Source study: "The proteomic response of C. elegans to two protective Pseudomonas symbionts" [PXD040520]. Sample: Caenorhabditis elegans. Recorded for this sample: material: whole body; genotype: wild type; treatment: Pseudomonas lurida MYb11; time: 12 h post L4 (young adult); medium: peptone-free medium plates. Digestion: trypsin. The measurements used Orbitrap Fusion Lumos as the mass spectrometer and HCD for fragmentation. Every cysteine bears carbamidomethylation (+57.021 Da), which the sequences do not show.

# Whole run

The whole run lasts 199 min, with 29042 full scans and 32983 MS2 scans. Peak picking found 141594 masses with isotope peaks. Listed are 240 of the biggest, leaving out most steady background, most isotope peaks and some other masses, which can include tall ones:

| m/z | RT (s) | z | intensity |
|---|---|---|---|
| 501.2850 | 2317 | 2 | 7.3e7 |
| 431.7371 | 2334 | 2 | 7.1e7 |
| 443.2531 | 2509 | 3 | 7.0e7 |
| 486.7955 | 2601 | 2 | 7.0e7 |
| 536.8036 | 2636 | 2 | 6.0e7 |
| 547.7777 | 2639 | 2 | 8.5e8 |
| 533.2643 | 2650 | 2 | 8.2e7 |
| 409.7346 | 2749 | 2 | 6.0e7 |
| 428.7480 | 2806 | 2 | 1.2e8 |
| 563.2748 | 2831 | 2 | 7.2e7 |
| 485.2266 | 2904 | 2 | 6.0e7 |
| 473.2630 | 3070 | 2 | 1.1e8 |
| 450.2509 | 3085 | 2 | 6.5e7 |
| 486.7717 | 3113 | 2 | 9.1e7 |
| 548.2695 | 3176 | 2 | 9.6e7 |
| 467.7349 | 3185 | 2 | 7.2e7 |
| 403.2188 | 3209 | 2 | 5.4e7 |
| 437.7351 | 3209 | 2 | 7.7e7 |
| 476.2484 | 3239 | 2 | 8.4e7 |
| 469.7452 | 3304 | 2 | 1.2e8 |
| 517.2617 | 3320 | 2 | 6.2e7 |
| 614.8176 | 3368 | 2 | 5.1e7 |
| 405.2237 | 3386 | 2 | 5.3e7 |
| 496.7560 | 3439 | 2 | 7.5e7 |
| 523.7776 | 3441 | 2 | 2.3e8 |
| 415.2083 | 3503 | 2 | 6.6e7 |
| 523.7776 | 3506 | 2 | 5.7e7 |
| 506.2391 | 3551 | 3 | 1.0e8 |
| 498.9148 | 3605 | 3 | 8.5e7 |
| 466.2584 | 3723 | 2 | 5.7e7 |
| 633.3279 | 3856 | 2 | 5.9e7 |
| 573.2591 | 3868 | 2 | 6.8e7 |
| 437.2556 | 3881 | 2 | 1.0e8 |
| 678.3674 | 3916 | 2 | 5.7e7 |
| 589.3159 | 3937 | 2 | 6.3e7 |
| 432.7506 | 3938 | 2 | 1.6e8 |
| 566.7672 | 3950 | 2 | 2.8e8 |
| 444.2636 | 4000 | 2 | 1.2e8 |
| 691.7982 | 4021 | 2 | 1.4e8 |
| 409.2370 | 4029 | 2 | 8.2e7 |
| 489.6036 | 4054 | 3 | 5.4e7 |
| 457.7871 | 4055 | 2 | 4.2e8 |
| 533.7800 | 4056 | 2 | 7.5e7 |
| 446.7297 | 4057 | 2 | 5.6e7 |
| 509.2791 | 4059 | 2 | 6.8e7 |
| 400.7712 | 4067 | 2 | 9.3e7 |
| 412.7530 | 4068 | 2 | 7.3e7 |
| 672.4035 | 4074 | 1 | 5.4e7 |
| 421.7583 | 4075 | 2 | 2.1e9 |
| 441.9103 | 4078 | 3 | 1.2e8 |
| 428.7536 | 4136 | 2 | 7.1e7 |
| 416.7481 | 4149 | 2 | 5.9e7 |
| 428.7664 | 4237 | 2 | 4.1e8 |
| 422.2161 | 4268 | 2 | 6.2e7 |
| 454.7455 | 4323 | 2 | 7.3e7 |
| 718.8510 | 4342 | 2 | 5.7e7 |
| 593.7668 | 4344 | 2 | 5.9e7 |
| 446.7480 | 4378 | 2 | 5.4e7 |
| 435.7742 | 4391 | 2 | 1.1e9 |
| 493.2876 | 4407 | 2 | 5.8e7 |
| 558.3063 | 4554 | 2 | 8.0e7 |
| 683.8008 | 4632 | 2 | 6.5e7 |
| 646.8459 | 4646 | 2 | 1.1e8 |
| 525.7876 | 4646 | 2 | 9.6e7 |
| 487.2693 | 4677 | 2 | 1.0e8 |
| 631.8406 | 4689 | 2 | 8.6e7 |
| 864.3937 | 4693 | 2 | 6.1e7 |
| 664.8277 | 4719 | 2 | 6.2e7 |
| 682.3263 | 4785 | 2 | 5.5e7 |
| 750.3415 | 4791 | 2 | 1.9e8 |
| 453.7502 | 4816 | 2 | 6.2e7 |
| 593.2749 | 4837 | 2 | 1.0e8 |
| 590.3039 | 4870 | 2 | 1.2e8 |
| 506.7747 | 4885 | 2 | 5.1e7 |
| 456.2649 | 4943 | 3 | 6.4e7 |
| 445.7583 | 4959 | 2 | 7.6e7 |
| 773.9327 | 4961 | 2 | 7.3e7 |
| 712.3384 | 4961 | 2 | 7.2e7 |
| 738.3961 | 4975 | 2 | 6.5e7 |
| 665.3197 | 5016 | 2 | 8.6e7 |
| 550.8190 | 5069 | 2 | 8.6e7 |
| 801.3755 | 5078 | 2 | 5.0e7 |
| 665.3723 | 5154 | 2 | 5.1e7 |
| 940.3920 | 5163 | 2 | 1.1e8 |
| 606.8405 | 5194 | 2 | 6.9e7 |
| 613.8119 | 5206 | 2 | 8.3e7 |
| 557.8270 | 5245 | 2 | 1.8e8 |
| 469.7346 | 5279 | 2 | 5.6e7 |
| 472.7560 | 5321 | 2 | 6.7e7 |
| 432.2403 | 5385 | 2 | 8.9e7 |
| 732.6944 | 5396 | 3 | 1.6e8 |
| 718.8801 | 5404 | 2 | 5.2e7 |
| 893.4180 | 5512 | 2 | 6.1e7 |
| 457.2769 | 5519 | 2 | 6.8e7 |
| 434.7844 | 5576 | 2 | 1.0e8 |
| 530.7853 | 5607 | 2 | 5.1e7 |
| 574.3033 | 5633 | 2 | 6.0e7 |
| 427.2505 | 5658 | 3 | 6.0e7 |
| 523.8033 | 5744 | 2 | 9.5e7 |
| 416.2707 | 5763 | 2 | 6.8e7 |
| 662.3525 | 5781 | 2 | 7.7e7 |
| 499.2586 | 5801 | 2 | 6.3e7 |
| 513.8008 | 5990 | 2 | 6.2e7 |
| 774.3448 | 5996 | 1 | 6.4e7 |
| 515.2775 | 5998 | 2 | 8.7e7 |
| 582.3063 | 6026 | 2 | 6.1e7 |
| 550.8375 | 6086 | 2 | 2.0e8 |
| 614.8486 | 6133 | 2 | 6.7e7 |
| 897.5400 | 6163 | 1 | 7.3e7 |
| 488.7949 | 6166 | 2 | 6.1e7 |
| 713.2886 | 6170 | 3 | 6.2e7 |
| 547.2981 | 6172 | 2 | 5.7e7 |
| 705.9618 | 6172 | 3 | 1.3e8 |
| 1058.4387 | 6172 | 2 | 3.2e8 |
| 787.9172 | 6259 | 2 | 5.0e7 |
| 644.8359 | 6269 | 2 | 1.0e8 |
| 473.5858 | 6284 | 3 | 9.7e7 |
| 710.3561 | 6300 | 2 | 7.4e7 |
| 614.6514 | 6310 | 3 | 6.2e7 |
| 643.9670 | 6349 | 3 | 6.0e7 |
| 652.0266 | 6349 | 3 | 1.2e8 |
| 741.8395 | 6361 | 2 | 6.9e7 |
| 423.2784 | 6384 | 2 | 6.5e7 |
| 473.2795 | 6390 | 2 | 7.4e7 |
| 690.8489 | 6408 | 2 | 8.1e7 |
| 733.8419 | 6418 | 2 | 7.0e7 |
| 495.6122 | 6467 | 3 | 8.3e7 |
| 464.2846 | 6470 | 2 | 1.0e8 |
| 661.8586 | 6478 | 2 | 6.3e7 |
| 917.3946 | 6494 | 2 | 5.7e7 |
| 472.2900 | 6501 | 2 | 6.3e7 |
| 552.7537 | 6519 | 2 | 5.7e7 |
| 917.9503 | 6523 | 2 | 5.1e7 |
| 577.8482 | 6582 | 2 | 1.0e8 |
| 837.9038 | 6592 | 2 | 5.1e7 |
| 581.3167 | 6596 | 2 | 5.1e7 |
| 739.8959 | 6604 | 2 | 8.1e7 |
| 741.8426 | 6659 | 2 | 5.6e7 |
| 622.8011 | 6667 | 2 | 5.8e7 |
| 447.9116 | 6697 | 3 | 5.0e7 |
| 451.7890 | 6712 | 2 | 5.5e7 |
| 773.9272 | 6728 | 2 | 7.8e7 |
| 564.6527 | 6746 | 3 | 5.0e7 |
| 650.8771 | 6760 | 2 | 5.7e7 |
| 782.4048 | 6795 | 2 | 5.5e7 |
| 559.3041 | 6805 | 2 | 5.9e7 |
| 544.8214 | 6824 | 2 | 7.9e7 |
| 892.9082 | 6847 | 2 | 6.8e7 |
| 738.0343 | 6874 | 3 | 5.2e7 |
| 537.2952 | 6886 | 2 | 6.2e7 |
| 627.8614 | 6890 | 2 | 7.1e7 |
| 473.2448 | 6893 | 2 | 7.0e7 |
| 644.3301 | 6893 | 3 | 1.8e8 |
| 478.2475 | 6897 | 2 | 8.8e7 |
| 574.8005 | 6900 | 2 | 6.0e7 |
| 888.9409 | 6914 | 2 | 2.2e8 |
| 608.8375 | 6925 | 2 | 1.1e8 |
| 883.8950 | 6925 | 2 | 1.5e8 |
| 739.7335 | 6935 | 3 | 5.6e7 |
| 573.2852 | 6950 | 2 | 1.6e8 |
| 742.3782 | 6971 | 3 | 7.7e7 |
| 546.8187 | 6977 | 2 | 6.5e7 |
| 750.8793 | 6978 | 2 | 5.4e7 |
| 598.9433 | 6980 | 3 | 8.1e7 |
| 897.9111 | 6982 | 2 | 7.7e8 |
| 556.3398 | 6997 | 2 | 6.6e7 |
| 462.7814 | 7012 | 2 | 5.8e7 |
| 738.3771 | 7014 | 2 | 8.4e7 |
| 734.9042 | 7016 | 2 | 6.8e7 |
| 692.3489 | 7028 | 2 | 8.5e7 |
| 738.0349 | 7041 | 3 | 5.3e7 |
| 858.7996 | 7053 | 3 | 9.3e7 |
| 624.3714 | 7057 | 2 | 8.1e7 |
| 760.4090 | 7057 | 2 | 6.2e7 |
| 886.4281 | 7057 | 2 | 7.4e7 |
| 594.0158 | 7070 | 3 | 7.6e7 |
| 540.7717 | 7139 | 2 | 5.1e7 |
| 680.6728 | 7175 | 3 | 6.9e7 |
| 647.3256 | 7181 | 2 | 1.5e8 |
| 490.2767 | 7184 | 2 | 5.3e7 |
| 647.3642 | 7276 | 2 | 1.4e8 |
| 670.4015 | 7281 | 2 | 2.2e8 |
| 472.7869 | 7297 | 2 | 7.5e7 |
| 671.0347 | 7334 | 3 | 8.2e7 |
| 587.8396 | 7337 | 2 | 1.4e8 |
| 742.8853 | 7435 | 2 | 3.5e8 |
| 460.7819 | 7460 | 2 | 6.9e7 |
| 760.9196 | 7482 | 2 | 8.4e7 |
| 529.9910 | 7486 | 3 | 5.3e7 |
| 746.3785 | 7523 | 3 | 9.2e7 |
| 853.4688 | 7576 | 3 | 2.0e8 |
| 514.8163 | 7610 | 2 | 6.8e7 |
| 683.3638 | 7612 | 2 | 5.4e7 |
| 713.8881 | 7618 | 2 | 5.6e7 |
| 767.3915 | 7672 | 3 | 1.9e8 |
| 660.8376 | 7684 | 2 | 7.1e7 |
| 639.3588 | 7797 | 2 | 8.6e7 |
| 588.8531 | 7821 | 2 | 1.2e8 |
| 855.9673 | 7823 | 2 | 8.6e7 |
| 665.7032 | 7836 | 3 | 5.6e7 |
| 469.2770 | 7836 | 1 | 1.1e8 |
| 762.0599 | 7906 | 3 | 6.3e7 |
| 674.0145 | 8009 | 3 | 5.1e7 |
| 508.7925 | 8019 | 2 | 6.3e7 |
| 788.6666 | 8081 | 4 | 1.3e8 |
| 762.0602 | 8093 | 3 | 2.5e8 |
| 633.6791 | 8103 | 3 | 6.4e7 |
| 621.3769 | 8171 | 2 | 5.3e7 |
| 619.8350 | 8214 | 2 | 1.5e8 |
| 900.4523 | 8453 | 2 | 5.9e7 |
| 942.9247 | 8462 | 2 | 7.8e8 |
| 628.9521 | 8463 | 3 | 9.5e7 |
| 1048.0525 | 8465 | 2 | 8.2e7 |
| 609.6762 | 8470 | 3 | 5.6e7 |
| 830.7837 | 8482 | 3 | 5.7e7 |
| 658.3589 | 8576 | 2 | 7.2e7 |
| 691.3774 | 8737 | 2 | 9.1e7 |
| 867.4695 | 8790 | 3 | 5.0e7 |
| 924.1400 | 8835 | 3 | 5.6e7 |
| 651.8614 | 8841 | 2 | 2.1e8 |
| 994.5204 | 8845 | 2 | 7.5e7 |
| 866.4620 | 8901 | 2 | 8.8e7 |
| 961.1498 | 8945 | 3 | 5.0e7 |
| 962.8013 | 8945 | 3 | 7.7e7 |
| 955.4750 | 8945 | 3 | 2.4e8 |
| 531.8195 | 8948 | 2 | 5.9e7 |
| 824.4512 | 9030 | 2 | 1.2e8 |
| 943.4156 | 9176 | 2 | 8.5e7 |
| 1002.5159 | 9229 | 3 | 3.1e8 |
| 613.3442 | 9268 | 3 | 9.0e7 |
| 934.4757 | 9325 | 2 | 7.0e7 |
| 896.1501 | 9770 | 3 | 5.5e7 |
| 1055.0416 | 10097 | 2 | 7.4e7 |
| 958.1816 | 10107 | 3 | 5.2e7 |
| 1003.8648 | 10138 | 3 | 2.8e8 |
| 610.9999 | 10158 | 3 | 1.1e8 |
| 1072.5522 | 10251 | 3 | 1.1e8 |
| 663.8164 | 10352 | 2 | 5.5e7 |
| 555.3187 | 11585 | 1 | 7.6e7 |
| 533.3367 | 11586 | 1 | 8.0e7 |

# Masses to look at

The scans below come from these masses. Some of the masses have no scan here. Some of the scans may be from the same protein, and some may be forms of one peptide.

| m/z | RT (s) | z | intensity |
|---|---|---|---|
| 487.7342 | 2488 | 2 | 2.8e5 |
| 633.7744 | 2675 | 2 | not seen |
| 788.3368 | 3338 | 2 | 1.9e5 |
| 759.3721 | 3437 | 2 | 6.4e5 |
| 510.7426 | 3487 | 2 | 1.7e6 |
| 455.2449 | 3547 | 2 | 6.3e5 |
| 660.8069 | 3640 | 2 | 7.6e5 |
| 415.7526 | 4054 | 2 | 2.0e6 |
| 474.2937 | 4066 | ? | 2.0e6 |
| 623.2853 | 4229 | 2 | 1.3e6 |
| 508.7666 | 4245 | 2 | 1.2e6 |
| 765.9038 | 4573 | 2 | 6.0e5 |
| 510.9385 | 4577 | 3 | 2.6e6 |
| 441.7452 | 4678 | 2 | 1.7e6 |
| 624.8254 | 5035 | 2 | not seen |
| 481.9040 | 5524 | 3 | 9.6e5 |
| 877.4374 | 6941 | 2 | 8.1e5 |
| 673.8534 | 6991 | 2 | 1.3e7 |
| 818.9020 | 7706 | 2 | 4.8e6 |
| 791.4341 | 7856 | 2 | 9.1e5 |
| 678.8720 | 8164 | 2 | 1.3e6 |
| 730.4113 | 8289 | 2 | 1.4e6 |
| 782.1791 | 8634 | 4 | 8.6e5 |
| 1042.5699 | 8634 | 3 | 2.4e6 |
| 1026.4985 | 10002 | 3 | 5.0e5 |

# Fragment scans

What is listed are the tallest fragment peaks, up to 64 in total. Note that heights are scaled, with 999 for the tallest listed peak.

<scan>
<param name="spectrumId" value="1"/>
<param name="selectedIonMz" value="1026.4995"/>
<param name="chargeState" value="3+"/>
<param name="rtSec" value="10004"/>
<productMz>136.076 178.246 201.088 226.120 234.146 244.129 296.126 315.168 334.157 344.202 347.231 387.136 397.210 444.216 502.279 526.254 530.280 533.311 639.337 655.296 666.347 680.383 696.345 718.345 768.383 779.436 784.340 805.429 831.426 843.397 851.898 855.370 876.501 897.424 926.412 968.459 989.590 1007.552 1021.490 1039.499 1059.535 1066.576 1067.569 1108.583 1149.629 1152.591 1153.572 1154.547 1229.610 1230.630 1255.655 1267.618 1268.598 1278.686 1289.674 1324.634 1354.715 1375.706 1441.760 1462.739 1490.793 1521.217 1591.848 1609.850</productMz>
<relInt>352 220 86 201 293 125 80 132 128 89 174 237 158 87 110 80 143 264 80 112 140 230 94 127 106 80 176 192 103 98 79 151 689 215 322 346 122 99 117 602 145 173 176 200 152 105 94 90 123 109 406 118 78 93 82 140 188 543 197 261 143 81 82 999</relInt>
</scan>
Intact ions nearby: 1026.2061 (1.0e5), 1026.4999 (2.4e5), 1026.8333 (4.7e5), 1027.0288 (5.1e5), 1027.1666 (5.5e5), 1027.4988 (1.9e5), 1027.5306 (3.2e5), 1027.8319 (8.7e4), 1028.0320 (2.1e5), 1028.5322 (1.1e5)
Best match: IPGLEEEEAALDGYQSPECLPVFWISK, 98%
From: Serine/threonine-protein kinase plk-1 (plk-1, P34331)
Fragment matches:
- Y immonium, 136.076
- internal EA, 201.088
- y2, 234.146
- internal FW, 334.157
- y3, 347.231
- internal PEC, 387.136
- internal PGLE, 397.210
- internal PGLEE, 526.254
- internal PVFW, 530.280
- y4, 533.311
- b6, 639.337
- internal PGLEEE, 655.296
- y5, 680.383
- internal PECLPV, 696.345
- b7, 768.383
- y7, 876.501
- b8, 897.424
- b9, 968.459
- y8, 989.590
- b10-H2O, 1021.490
- b10, 1039.499
- y9, 1149.629
- b11, 1152.591
- b12, 1267.618
- b13, 1324.634
- y11, 1375.706
- y12, 1462.739

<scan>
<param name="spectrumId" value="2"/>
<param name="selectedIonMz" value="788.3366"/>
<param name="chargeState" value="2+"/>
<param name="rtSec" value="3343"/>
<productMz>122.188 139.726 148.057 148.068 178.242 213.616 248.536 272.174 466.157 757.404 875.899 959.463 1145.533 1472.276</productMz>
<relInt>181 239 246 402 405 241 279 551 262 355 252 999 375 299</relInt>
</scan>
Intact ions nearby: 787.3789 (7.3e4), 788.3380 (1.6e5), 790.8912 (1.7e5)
Best match: GEEDWSDTQQQPR, 90%
From: Calponin-like protein clik-2 (clik-2, Q09936)
Fragment matches:
- y2, 272.174
- y6, 757.404
- y8, 959.463
- y9, 1145.533

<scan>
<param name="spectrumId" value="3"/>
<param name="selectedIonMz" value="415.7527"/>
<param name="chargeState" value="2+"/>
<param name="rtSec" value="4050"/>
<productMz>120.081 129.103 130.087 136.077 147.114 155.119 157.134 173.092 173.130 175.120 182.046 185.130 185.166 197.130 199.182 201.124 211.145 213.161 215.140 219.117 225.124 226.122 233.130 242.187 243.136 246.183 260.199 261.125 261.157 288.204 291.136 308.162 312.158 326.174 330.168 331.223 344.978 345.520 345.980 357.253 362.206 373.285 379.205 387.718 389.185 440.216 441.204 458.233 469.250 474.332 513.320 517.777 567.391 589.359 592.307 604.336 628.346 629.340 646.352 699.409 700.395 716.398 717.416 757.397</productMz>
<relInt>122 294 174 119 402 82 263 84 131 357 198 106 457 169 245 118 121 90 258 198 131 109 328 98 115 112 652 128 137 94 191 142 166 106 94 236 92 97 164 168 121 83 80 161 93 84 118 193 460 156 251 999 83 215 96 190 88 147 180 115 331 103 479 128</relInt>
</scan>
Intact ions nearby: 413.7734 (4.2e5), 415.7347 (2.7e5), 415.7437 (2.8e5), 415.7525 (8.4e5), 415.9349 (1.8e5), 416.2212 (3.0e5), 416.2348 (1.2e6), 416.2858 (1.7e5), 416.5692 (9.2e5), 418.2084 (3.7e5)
Best match: IQDTLLK, 99%
From: Proteasome activator complex subunit 4 (C14C10.5, Q17971)
Fragment matches:
- y1-H2O, 129.103
- y1-NH3, 130.087
- y1, 147.114
- b2-NH3, 225.124
- y2-H2O, 242.187
- y2, 260.199
- internal DTL-H2O, 312.158
- internal DTL, 330.168
- y3, 373.285
- b4-H2O, 440.216
- b4-NH3, 441.204
- b4, 458.233
- y4, 474.332
- y5, 589.359
- y6-H2O, 699.409
- y6-NH3, 700.395
- y6, 717.416

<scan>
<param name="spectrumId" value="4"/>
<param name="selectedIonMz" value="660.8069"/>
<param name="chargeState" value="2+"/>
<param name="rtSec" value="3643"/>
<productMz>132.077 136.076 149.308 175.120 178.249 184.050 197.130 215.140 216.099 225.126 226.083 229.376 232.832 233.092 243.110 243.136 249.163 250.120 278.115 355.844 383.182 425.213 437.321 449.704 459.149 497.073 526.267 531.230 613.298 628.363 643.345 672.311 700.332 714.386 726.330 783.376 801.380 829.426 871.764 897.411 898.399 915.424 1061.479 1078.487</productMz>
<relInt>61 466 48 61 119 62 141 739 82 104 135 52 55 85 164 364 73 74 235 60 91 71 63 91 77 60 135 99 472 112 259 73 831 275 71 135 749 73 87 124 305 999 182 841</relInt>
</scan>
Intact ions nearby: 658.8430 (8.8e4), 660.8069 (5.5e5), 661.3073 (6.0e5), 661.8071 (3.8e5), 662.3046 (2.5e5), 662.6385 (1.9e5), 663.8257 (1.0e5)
Best match: ELYNTSSTSYR, 99%
From: Proteasome activator complex subunit 4 (C14C10.5, Q17971)
Fragment matches:
- Y immonium, 136.076
- y1, 175.120
- a2, 215.140
- internal NT, 216.099
- b2-H2O, 225.126
- b2, 243.136
- internal YN-CO, 250.120
- internal YN, 278.115
- y3, 425.213
- y8-NH3 2+, 449.704
- y4, 526.267
- y9-NH3 2+, 531.230
- y5, 613.298
- y6, 700.332
- y7-H2O, 783.376
- y7, 801.380
- y8-H2O, 897.411
- y8-NH3, 898.399
- y8, 915.424
- y9, 1078.487

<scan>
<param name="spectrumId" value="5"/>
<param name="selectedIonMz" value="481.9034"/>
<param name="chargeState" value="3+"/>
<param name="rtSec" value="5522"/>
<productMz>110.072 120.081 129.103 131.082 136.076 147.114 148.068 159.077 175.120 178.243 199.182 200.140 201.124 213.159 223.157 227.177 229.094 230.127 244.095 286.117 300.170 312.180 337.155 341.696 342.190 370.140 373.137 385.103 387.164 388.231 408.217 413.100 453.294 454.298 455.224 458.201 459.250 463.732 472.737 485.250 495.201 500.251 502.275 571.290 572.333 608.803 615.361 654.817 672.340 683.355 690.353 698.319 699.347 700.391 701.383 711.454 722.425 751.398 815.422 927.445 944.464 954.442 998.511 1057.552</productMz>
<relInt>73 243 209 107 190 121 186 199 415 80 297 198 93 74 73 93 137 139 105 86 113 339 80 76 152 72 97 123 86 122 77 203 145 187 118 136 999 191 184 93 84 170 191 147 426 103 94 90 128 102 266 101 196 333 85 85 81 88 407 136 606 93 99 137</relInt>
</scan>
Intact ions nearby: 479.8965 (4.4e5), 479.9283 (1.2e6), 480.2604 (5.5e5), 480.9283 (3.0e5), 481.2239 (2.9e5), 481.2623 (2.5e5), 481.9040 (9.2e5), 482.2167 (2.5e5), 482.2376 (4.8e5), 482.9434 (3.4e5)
Best match: TGNNIEDQIFHR, 99%
From: Proteasome activator complex subunit 4 (C14C10.5, Q17971)
Fragment matches:
- H immonium, 110.072
- F immonium, 120.081
- a2, 131.082
- b2, 159.077
- y1, 175.120
- internal NN, 229.094
- y3 2+, 230.127
- internal DQ, 244.095
- internal GNN, 286.117
- y2, 312.180
- y5-NH3 2+, 342.190
- b4-NH3, 370.140
- internal EDQ, 373.137
- b4, 387.164
- y6 2+, 408.217
- y3, 459.250
- y7-H2O 2+, 463.732
- y7 2+, 472.737
- b5, 500.251
- y4, 572.333
- y5, 700.391
- y6, 815.422
- y7-NH3, 927.445
- y7, 944.464
- y8, 1057.552

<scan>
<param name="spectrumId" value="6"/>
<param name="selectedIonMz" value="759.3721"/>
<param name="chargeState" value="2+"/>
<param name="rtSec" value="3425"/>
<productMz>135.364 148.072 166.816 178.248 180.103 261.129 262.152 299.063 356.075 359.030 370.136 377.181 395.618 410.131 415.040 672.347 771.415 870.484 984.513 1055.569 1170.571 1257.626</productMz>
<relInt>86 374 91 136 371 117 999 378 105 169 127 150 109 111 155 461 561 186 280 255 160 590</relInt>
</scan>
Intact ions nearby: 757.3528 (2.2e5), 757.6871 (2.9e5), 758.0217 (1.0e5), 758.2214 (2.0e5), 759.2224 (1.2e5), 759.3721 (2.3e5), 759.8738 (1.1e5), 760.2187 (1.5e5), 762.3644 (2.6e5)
Best match: LM(ox)SDANVVSQNPAR, 99%
From: Serine/threonine-protein kinase plk-1 (plk-1, P34331)
Fragment matches:
- b2, 261.129
- y6, 672.347
- y7, 771.415
- y8, 870.484
- y10, 1055.569
- y12, 1257.626

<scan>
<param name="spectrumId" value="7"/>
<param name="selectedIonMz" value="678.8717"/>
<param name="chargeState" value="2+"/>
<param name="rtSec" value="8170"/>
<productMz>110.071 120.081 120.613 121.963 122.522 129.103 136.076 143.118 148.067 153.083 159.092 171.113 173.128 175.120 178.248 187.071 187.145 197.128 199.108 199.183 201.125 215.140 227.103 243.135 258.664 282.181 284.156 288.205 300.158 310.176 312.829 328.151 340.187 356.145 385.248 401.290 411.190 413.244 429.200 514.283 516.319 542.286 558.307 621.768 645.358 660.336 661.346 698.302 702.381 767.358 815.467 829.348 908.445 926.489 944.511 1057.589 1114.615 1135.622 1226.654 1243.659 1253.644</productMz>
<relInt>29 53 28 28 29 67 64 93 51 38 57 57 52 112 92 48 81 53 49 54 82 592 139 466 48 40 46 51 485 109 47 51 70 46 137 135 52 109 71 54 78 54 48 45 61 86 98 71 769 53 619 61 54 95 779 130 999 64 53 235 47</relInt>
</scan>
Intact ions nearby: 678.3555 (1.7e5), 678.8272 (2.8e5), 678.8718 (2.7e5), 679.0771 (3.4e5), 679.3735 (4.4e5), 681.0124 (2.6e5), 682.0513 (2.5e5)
Best match: IEGLELGEDILR, 99%
From: Calponin-like protein clik-2 (clik-2, Q09936)
Fragment matches:
- internal GL-CO, 143.118
- internal GL, 171.113
- y1, 175.120
- internal EG, 187.071
- a2, 215.140
- b2, 243.135
- y2, 288.205
- b3, 300.158
- a4, 385.248
- y3, 401.290
- b4, 413.244
- internal EGLE, 429.200
- y4, 516.319
- b5, 542.286
- y5, 645.358
- y6, 702.381
- y7, 815.467
- y8, 944.511
- y9, 1057.589
- y10, 1114.615
- y11, 1243.659

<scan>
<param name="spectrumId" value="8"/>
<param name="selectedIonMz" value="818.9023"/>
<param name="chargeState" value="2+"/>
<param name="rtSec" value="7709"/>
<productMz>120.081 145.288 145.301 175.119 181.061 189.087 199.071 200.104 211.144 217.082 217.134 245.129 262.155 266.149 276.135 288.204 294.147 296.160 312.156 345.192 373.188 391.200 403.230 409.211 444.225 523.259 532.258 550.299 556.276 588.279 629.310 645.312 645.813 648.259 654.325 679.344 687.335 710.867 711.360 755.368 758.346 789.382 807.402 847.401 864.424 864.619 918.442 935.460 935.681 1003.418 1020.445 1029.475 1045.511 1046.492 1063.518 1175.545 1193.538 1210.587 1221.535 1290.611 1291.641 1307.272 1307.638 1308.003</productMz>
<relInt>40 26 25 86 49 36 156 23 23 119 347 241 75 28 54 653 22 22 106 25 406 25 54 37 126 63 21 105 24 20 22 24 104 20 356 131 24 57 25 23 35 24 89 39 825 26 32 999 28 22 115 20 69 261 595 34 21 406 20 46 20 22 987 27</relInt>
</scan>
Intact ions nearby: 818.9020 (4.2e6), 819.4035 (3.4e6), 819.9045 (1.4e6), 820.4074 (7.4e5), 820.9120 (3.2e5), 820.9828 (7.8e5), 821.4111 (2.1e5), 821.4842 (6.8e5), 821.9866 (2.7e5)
Best match: ESLPFQAGQEFDLR, 99%
From: Galectin (lec-4, Q18625)
Fragment matches:
- F immonium, 120.081
- y1, 175.119
- a2, 189.087
- b2-H2O, 199.071
- internal QA, 200.104
- internal LP, 211.144
- b2, 217.082
- internal PF-CO, 217.134
- internal PF, 245.129
- internal FQ, 276.135
- y2, 288.204
- b3-H2O, 312.156
- internal PFQ, 373.188
- y3, 403.230
- b4-H2O, 409.211
- internal PFQA, 444.225
- y9-H2O 2+, 523.259
- y9 2+, 532.258
- y4, 550.299
- b5-H2O, 556.276
- y11-NH3 2+, 645.813
- y11 2+, 654.325
- y5, 679.344
- y12 2+, 710.867
- b7-H2O, 755.368
- y6, 807.402
- y7-NH3, 847.401
- y7, 864.424
- y8-NH3, 918.442
- y8, 935.460
- y9-H2O, 1045.511
- y9-NH3, 1046.492
- y9, 1063.518
- y10, 1210.587
- y11-NH3, 1290.611
- y11, 1307.638

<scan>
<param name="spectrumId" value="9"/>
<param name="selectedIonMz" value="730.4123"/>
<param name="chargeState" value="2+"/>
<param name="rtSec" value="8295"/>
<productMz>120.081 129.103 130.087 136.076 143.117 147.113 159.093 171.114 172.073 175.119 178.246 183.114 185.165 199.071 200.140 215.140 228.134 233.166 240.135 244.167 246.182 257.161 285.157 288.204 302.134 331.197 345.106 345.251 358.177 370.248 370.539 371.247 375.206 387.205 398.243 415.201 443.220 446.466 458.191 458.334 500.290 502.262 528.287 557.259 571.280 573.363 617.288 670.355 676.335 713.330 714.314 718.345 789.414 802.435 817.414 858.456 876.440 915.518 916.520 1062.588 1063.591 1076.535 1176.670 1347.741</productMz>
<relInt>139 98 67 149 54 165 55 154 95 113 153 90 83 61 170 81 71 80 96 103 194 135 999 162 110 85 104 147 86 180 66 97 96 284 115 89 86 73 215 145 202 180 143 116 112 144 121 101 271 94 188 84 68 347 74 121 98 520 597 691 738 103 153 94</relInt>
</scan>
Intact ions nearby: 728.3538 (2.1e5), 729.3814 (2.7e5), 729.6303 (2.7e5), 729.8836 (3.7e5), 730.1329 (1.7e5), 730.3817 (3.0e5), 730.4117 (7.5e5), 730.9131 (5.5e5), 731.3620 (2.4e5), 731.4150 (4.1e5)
Best match: LGNLFLNDDLVVK, 99%
From: Serine/threonine-protein kinase plk-1 (plk-1, P34331)
Fragment matches:
- F immonium, 120.081
- y1-H2O, 129.103
- y1-NH3, 130.087
- a2, 143.117
- y1, 147.113
- b2, 171.114
- y2, 246.182
- a3, 257.161
- b3, 285.157
- internal NDD, 345.106
- y3, 345.251
- a4, 370.248
- internal NLF, 375.206
- b4, 398.243
- internal LNDD, 458.191
- y4, 458.334
- b5-NH3, 528.287
- y5, 573.363
- y7, 802.435
- y8, 915.518
- y8 iso1, 916.520
- y9, 1062.588
- y9 iso1, 1063.591

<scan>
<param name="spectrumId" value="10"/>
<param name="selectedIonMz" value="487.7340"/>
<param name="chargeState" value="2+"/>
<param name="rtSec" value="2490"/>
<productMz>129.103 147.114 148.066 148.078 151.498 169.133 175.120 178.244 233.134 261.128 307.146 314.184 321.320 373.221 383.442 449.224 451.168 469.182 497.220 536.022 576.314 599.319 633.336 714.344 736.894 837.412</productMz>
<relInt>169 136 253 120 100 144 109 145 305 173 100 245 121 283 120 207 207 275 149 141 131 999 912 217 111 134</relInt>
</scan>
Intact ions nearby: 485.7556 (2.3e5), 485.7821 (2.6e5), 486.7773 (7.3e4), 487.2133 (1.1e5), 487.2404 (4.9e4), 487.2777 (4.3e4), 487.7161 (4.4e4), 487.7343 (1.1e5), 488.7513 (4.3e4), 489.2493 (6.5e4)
Best match: M(ox)LDPEPTR, 99%
From: Serine/threonine-protein kinase plk-1 (plk-1, P34331)
Fragment matches:
- y1, 175.120
- a2, 233.134
- b2, 261.128
- y3, 373.221
- y5, 599.319
- y6, 714.344

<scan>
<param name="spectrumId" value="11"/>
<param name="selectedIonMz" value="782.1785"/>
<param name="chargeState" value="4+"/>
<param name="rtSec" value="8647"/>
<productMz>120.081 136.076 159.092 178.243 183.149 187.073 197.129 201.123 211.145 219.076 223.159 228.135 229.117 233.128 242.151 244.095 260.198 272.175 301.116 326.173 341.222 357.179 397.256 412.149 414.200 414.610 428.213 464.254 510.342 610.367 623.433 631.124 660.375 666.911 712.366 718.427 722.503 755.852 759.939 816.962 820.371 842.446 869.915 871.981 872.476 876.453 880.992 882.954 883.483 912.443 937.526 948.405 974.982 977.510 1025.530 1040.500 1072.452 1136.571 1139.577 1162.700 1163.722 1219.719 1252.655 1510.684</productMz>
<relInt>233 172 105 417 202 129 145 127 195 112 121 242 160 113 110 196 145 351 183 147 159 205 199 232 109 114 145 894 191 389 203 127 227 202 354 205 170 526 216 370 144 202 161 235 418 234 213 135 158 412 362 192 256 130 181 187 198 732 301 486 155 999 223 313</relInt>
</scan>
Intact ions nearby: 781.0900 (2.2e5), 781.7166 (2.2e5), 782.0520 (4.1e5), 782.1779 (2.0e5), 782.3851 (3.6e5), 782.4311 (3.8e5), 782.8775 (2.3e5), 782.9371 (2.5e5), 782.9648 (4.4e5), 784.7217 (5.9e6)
Best match: INEGAQVAEINLLQGGGEIGPNTQVILHLK, 99%
From: Galectin (lec-4, Q18625)
Fragment matches:
- internal EG, 187.073
- b2, 228.135
- internal LQ, 242.151
- internal NE, 244.095
- y2, 260.198
- internal NEG, 301.116
- internal INL, 341.222
- b3, 357.179
- y3, 397.256
- b4, 414.200
- internal QVAE, 428.213
- y4, 510.342
- y11 2+, 610.367
- y5, 623.433
- y12 2+, 666.911
- b7, 712.366
- y6, 722.503
- y14 2+, 759.939
- y16 2+, 816.962
- y17-H2O 2+, 871.981
- y17-NH3 2+, 872.476
- y17 2+, 880.992
- b9, 912.443
- y18 2+, 937.526
- b10, 1025.530
- b11, 1139.577
- y10, 1162.700
- y11, 1219.719
- b12, 1252.655
Likely interfering peptide: WIDTQVVFAM(ox)PYDTPVPGYK (3+, m/z 781.72): y4 464.254, y6 660.375, b7 842.446, y8 876.453, y10 1136.571

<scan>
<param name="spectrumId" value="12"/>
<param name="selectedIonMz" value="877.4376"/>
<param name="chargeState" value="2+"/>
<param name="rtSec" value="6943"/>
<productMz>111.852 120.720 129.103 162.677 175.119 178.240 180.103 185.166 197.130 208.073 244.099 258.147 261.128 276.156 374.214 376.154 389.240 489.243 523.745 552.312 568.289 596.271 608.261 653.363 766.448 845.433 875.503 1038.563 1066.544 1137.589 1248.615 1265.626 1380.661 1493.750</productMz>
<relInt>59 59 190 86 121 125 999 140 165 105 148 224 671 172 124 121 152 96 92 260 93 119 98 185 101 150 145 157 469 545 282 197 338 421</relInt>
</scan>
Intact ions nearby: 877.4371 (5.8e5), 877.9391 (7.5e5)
Best match: IM(ox)LDQAGNELTYIEK, 99%
From: Serine/threonine-protein kinase plk-1 (plk-1, P34331)
Fragment matches:
- y1-H2O, 129.103
- b2-CH4SO, 197.130
- y2-H2O, 258.147
- b2, 261.128
- y2, 276.156
- b3, 374.214
- internal M(ox)LD, 376.154
- y3, 389.240
- b4, 489.243
- y4, 552.312
- y5, 653.363
- y6, 766.448
- y9, 1066.544
- y10, 1137.589
- y11-NH3, 1248.615
- y11, 1265.626
- y12, 1380.661
- y13, 1493.750

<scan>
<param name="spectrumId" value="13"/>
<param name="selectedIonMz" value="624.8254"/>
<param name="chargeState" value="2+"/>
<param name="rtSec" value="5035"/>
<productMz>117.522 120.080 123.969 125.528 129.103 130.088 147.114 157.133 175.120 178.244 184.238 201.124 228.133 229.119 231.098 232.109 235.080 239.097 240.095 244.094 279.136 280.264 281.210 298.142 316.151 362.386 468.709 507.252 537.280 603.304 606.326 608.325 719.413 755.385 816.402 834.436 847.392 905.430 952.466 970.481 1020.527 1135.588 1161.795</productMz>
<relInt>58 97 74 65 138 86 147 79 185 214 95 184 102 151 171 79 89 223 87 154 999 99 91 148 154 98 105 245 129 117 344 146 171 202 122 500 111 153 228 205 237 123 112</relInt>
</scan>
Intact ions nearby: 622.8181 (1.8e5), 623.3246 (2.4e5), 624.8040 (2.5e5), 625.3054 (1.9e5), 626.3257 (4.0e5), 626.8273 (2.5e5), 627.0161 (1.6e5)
Best match: LDSVDIVSSSAR, 99%
From: GTF3C1 extended winged-helix domain-containing protein (tftc-1, U4PBT1)
Fragment matches:
- y1, 175.120
- a2, 201.124
- b2, 229.119
- b3-H2O, 298.142
- b3, 316.151
- y5, 507.252
- y6, 606.326
- y7, 719.413
- y8, 834.436
- y10, 1020.527

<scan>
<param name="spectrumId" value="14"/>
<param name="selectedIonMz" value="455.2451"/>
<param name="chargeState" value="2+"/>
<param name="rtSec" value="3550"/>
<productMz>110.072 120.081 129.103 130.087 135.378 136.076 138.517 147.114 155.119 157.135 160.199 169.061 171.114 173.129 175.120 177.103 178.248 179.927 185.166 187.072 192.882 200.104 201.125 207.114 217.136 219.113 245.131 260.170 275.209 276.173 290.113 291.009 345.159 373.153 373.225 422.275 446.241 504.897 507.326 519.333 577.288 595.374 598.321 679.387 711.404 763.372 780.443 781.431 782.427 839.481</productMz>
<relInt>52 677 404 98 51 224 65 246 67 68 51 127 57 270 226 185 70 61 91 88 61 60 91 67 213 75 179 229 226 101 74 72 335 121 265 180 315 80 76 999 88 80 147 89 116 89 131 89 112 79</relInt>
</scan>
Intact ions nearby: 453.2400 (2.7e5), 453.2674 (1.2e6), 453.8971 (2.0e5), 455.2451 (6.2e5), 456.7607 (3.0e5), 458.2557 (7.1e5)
Best match: EGGFPFKK, 99%
From: Galectin (lec-4, Q18625)
Fragment matches:
- F immonium, 120.081
- y1-H2O, 129.103
- y1-NH3, 130.087
- y1, 147.114
- b2-H2O, 169.061
- b2, 187.072
- internal FP-CO, 217.136
- internal FP, 245.131
- y4 2+, 260.170
- y2, 275.209
- internal FK, 276.173
- b4-H2O, 373.153
- internal PFK, 373.225
- y3, 422.275
- precursor-H2O 2+, 446.241
- y4, 519.333
- b7, 763.372
- y7, 780.443

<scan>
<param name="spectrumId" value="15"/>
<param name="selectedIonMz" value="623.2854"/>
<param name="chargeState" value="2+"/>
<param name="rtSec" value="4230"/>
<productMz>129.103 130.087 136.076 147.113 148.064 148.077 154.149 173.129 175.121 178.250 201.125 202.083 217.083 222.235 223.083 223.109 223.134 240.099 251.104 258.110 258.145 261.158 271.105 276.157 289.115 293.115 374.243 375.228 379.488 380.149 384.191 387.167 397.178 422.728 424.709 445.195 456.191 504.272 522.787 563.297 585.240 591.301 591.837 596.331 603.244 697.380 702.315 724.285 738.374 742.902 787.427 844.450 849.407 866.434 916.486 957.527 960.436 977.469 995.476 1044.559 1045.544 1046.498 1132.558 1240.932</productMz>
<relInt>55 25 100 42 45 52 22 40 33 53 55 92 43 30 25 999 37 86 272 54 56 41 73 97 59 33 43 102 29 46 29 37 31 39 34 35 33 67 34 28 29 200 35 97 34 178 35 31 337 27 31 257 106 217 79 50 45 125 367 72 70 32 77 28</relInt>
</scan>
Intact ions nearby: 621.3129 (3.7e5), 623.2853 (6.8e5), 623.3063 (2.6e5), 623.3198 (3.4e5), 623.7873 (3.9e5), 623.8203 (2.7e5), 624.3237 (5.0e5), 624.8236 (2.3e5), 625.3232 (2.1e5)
Best match: SYEQFSEVEK, 99%
From: Proteasome activator complex subunit 4 (C14C10.5, Q17971)
Fragment matches:
- y1-H2O, 129.103
- y1-NH3, 130.087
- Y immonium, 136.076
- y1, 147.113
- internal SE, 217.083
- a2, 223.109
- internal EQ-H2O, 240.099
- b2, 251.104
- internal EQ, 258.110
- y2-H2O, 258.145
- y2, 276.157
- internal YE, 293.115
- y3, 375.228
- b3, 380.149
- internal SEVE, 445.195
- y4, 504.272
- y5, 591.301
- y6, 738.374
- y7-NH3, 849.407
- y7, 866.434
- y8-H2O, 977.469
- y8, 995.476
Likely interfering peptide: SNSLFTGHNLR (2+, m/z 623.32): y1 175.121, b2 202.083, b3 289.115, y5 596.331, y6 697.380, y7 844.450

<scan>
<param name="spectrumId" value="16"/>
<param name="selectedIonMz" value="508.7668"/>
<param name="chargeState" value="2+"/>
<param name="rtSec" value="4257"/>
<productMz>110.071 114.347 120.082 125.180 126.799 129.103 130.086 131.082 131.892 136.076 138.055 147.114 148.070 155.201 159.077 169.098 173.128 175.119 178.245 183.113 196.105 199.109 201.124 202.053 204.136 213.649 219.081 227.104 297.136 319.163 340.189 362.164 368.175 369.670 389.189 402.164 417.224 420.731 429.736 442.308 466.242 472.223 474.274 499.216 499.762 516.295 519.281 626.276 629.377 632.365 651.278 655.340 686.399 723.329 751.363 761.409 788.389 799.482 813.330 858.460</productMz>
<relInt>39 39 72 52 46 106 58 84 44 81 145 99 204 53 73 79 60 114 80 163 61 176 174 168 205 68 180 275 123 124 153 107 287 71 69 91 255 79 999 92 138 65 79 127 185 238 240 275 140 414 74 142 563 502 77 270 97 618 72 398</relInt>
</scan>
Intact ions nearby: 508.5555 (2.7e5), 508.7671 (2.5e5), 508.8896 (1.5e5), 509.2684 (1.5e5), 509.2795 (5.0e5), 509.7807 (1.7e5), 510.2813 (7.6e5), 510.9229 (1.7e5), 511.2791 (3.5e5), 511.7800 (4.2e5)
Best match: GTPEISIDGK, 99%
From: Proteasome activator complex subunit 4 (C14C10.5, Q17971)
Fragment matches:
- y1-H2O, 129.103
- y1-NH3, 130.086
- a2, 131.082
- y1, 147.114
- b2, 159.077
- y2, 204.136
- y3, 319.163
- internal PEI, 340.189
- y8-H2O 2+, 420.731
- y8 2+, 429.736
- precursor-H2O 2+, 499.762
- y5, 519.281
- y6, 632.365
- y7, 761.409
- y8, 858.460

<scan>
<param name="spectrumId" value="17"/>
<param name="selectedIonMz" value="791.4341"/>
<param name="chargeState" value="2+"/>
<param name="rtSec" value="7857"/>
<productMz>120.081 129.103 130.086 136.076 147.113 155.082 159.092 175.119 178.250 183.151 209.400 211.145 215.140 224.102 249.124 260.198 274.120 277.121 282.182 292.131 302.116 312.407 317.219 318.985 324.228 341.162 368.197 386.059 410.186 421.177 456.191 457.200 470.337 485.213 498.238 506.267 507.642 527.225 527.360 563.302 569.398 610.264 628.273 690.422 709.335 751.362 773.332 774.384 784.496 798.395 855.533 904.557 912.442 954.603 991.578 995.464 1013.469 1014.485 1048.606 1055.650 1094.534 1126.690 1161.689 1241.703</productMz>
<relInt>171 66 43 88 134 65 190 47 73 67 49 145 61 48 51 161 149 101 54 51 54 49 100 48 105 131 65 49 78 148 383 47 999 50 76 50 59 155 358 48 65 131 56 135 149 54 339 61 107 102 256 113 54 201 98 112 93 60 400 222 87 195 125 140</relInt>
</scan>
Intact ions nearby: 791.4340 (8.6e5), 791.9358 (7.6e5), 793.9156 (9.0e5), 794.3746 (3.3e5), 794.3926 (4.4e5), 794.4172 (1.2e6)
Best match: PGWDATVANTVPLIK, 99%
From: Putative NipSnap protein K02D10.1 (K02D10.1, P34492)
Fragment matches:
- y1-H2O, 129.103
- y1-NH3, 130.086
- y1, 147.113
- b2, 155.082
- W immonium, 159.092
- internal PL-CO, 183.151
- internal PL, 211.145
- y2, 260.198
- internal WD-CO, 274.120
- internal WD, 302.116
- internal PLI, 324.228
- b3, 341.162
- b4, 456.191
- y4, 470.337
- b5, 527.225
- y5, 569.398
- b6-H2O, 610.264
- b6, 628.273
- b7-H2O, 709.335
- y7, 784.496
- y8, 855.533
- y9, 954.603
- b10-H2O, 995.464
- b10, 1013.469
- y10, 1055.650
- b11-H2O, 1094.534
- y11, 1126.690
- y12, 1241.703

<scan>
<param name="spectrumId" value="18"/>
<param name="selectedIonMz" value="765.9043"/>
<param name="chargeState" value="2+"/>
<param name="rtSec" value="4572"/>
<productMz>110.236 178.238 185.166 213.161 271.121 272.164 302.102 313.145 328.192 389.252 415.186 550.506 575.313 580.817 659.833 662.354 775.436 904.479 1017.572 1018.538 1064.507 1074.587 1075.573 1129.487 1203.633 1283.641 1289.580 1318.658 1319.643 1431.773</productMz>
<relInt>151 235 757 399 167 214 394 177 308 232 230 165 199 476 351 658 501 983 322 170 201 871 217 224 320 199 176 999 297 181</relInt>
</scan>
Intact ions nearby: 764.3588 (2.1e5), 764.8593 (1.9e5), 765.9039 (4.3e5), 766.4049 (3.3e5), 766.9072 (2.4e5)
Best match: VLDEGLEISADNKK, 99%
From: Galectin (lec-4, Q18625)
Fragment matches:
- a2, 185.166
- b2, 213.161
- internal ISA, 272.164
- internal DEG, 302.102
- b3, 328.192
- y3, 389.252
- internal LDEG, 415.186
- y5, 575.313
- y12 2+, 659.833
- y6, 662.354
- y7, 775.436
- y8, 904.479
- y9, 1017.572
- y10, 1074.587
- y11, 1203.633
- y12, 1318.658

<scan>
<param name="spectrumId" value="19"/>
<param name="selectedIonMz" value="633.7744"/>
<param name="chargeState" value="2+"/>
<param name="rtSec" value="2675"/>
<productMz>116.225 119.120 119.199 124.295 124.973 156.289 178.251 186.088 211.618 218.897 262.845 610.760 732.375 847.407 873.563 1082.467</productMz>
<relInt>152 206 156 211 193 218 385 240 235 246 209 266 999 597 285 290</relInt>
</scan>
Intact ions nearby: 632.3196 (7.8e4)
Best match: GQSM(ox)DPSSWQK, 90%
From: Putative NipSnap protein K02D10.1 (K02D10.1, P34492)
Fragment matches:
- b2, 186.088
- y6, 732.375
- y7, 847.407

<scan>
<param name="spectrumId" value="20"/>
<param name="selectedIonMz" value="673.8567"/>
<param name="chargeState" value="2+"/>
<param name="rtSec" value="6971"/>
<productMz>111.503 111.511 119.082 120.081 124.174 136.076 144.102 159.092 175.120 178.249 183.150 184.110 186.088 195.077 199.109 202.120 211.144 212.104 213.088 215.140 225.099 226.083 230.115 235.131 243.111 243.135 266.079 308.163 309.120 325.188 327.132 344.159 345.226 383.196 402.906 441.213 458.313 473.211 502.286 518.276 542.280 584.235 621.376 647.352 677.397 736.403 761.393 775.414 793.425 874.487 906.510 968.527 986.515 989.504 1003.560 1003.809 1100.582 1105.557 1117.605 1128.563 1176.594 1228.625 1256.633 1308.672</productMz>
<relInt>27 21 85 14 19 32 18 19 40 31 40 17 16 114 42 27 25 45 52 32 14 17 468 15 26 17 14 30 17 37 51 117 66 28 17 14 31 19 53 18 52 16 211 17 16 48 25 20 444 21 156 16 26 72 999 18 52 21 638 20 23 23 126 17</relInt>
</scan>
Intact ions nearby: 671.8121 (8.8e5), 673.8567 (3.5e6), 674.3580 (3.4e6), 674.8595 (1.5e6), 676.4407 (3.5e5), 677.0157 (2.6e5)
Best match: TQNPIGDYIGLR, 99%
From: Galectin (lec-4, Q18625)
Fragment matches:
- Y immonium, 136.076
- y1, 175.120
- internal PI-CO, 183.150
- a2, 202.120
- internal PI, 211.144
- b2-H2O, 212.104
- b2-NH3, 213.088
- b2, 230.115
- internal QN, 243.111
- internal NPI, 325.188
- b3-NH3, 327.132
- b3, 344.159
- y3, 345.226
- internal PIGD, 383.196
- b4, 441.213
- y4, 458.313
- y9 2+, 502.286
- y5, 621.376
- y6, 736.403
- y7-H2O, 775.414
- y7, 793.425
- y8, 906.510
- y9, 1003.560
- y10-NH3, 1100.582
- y10, 1117.605

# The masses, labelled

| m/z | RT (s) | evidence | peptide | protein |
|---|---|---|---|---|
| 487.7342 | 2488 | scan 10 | M(ox)LDPEPTR | plk-1 |
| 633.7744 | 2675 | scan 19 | GQSM(ox)DPSSWQK | K02D10.1 |
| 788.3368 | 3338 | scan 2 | GEEDWSDTQQQPR | clik-2 |
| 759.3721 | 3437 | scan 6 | LM(ox)SDANVVSQNPAR | plk-1 |
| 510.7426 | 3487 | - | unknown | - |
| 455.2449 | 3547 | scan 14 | EGGFPFKK | lec-4 |
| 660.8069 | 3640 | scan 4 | ELYNTSSTSYR | C14C10.5 |
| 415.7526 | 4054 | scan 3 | IQDTLLK | C14C10.5 |
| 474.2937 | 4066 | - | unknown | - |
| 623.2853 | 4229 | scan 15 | SYEQFSEVEK | C14C10.5 |
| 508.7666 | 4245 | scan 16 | GTPEISIDGK | C14C10.5 |
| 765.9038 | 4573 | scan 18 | VLDEGLEISADNKK | lec-4 |
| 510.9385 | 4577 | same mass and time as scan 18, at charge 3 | VLDEGLEISADNKK | lec-4 |
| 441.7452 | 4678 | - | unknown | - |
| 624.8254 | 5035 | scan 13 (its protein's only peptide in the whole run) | LDSVDIVSSSAR | tftc-1 (rests on one peptide) |
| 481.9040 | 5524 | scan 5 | TGNNIEDQIFHR | C14C10.5 |
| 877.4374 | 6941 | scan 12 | IM(ox)LDQAGNELTYIEK | plk-1 |
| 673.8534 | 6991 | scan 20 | TQNPIGDYIGLR | lec-4 |
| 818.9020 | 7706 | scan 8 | ESLPFQAGQEFDLR | lec-4 |
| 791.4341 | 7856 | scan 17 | PGWDATVANTVPLIK | K02D10.1 |
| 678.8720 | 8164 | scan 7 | IEGLELGEDILR | clik-2 |
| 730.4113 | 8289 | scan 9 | LGNLFLNDDLVVK | plk-1 |
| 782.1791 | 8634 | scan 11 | INEGAQVAEINLLQGGGEIGPNTQVILHLK | lec-4 |
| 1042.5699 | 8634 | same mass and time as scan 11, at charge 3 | INEGAQVAEINLLQGGGEIGPNTQVILHLK | lec-4 |
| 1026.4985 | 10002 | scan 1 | IPGLEEEEAALDGYQSPECLPVFWISK | plk-1 |

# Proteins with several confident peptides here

- Scans 1, 6, 9, 10 and 12: 5 peptides of Serine/threonine-protein kinase plk-1 (plk-1, P34331). These scans cover residues 164-176, 269-276, 389-415, 444-458 and 594-607 of its 648 residues.
- Scans 2 and 7: 2 peptides of Calponin-like protein clik-2 (clik-2, Q09936). These scans cover residues 2-14 and 192-203 of its 397 residues.
- Scans 3, 4, 5, 15 and 16: 5 peptides of Proteasome activator complex subunit 4 (C14C10.5, Q17971). These scans cover residues 623-634, 904-913, 960-970, 1018-1024 and 1351-1360 of its 1908 residues.
- Scans 8, 11, 14, 18 and 20: 5 peptides of Galectin (lec-4, Q18625). These scans cover residues 34-63, 87-100, 103-116, 220-227 and 258-269 of its 283 residues.
- Scans 17 and 19: 2 peptides of Putative NipSnap protein K02D10.1 (K02D10.1, P34492). These scans cover residues 290-300 and 496-510 of its 526 residues.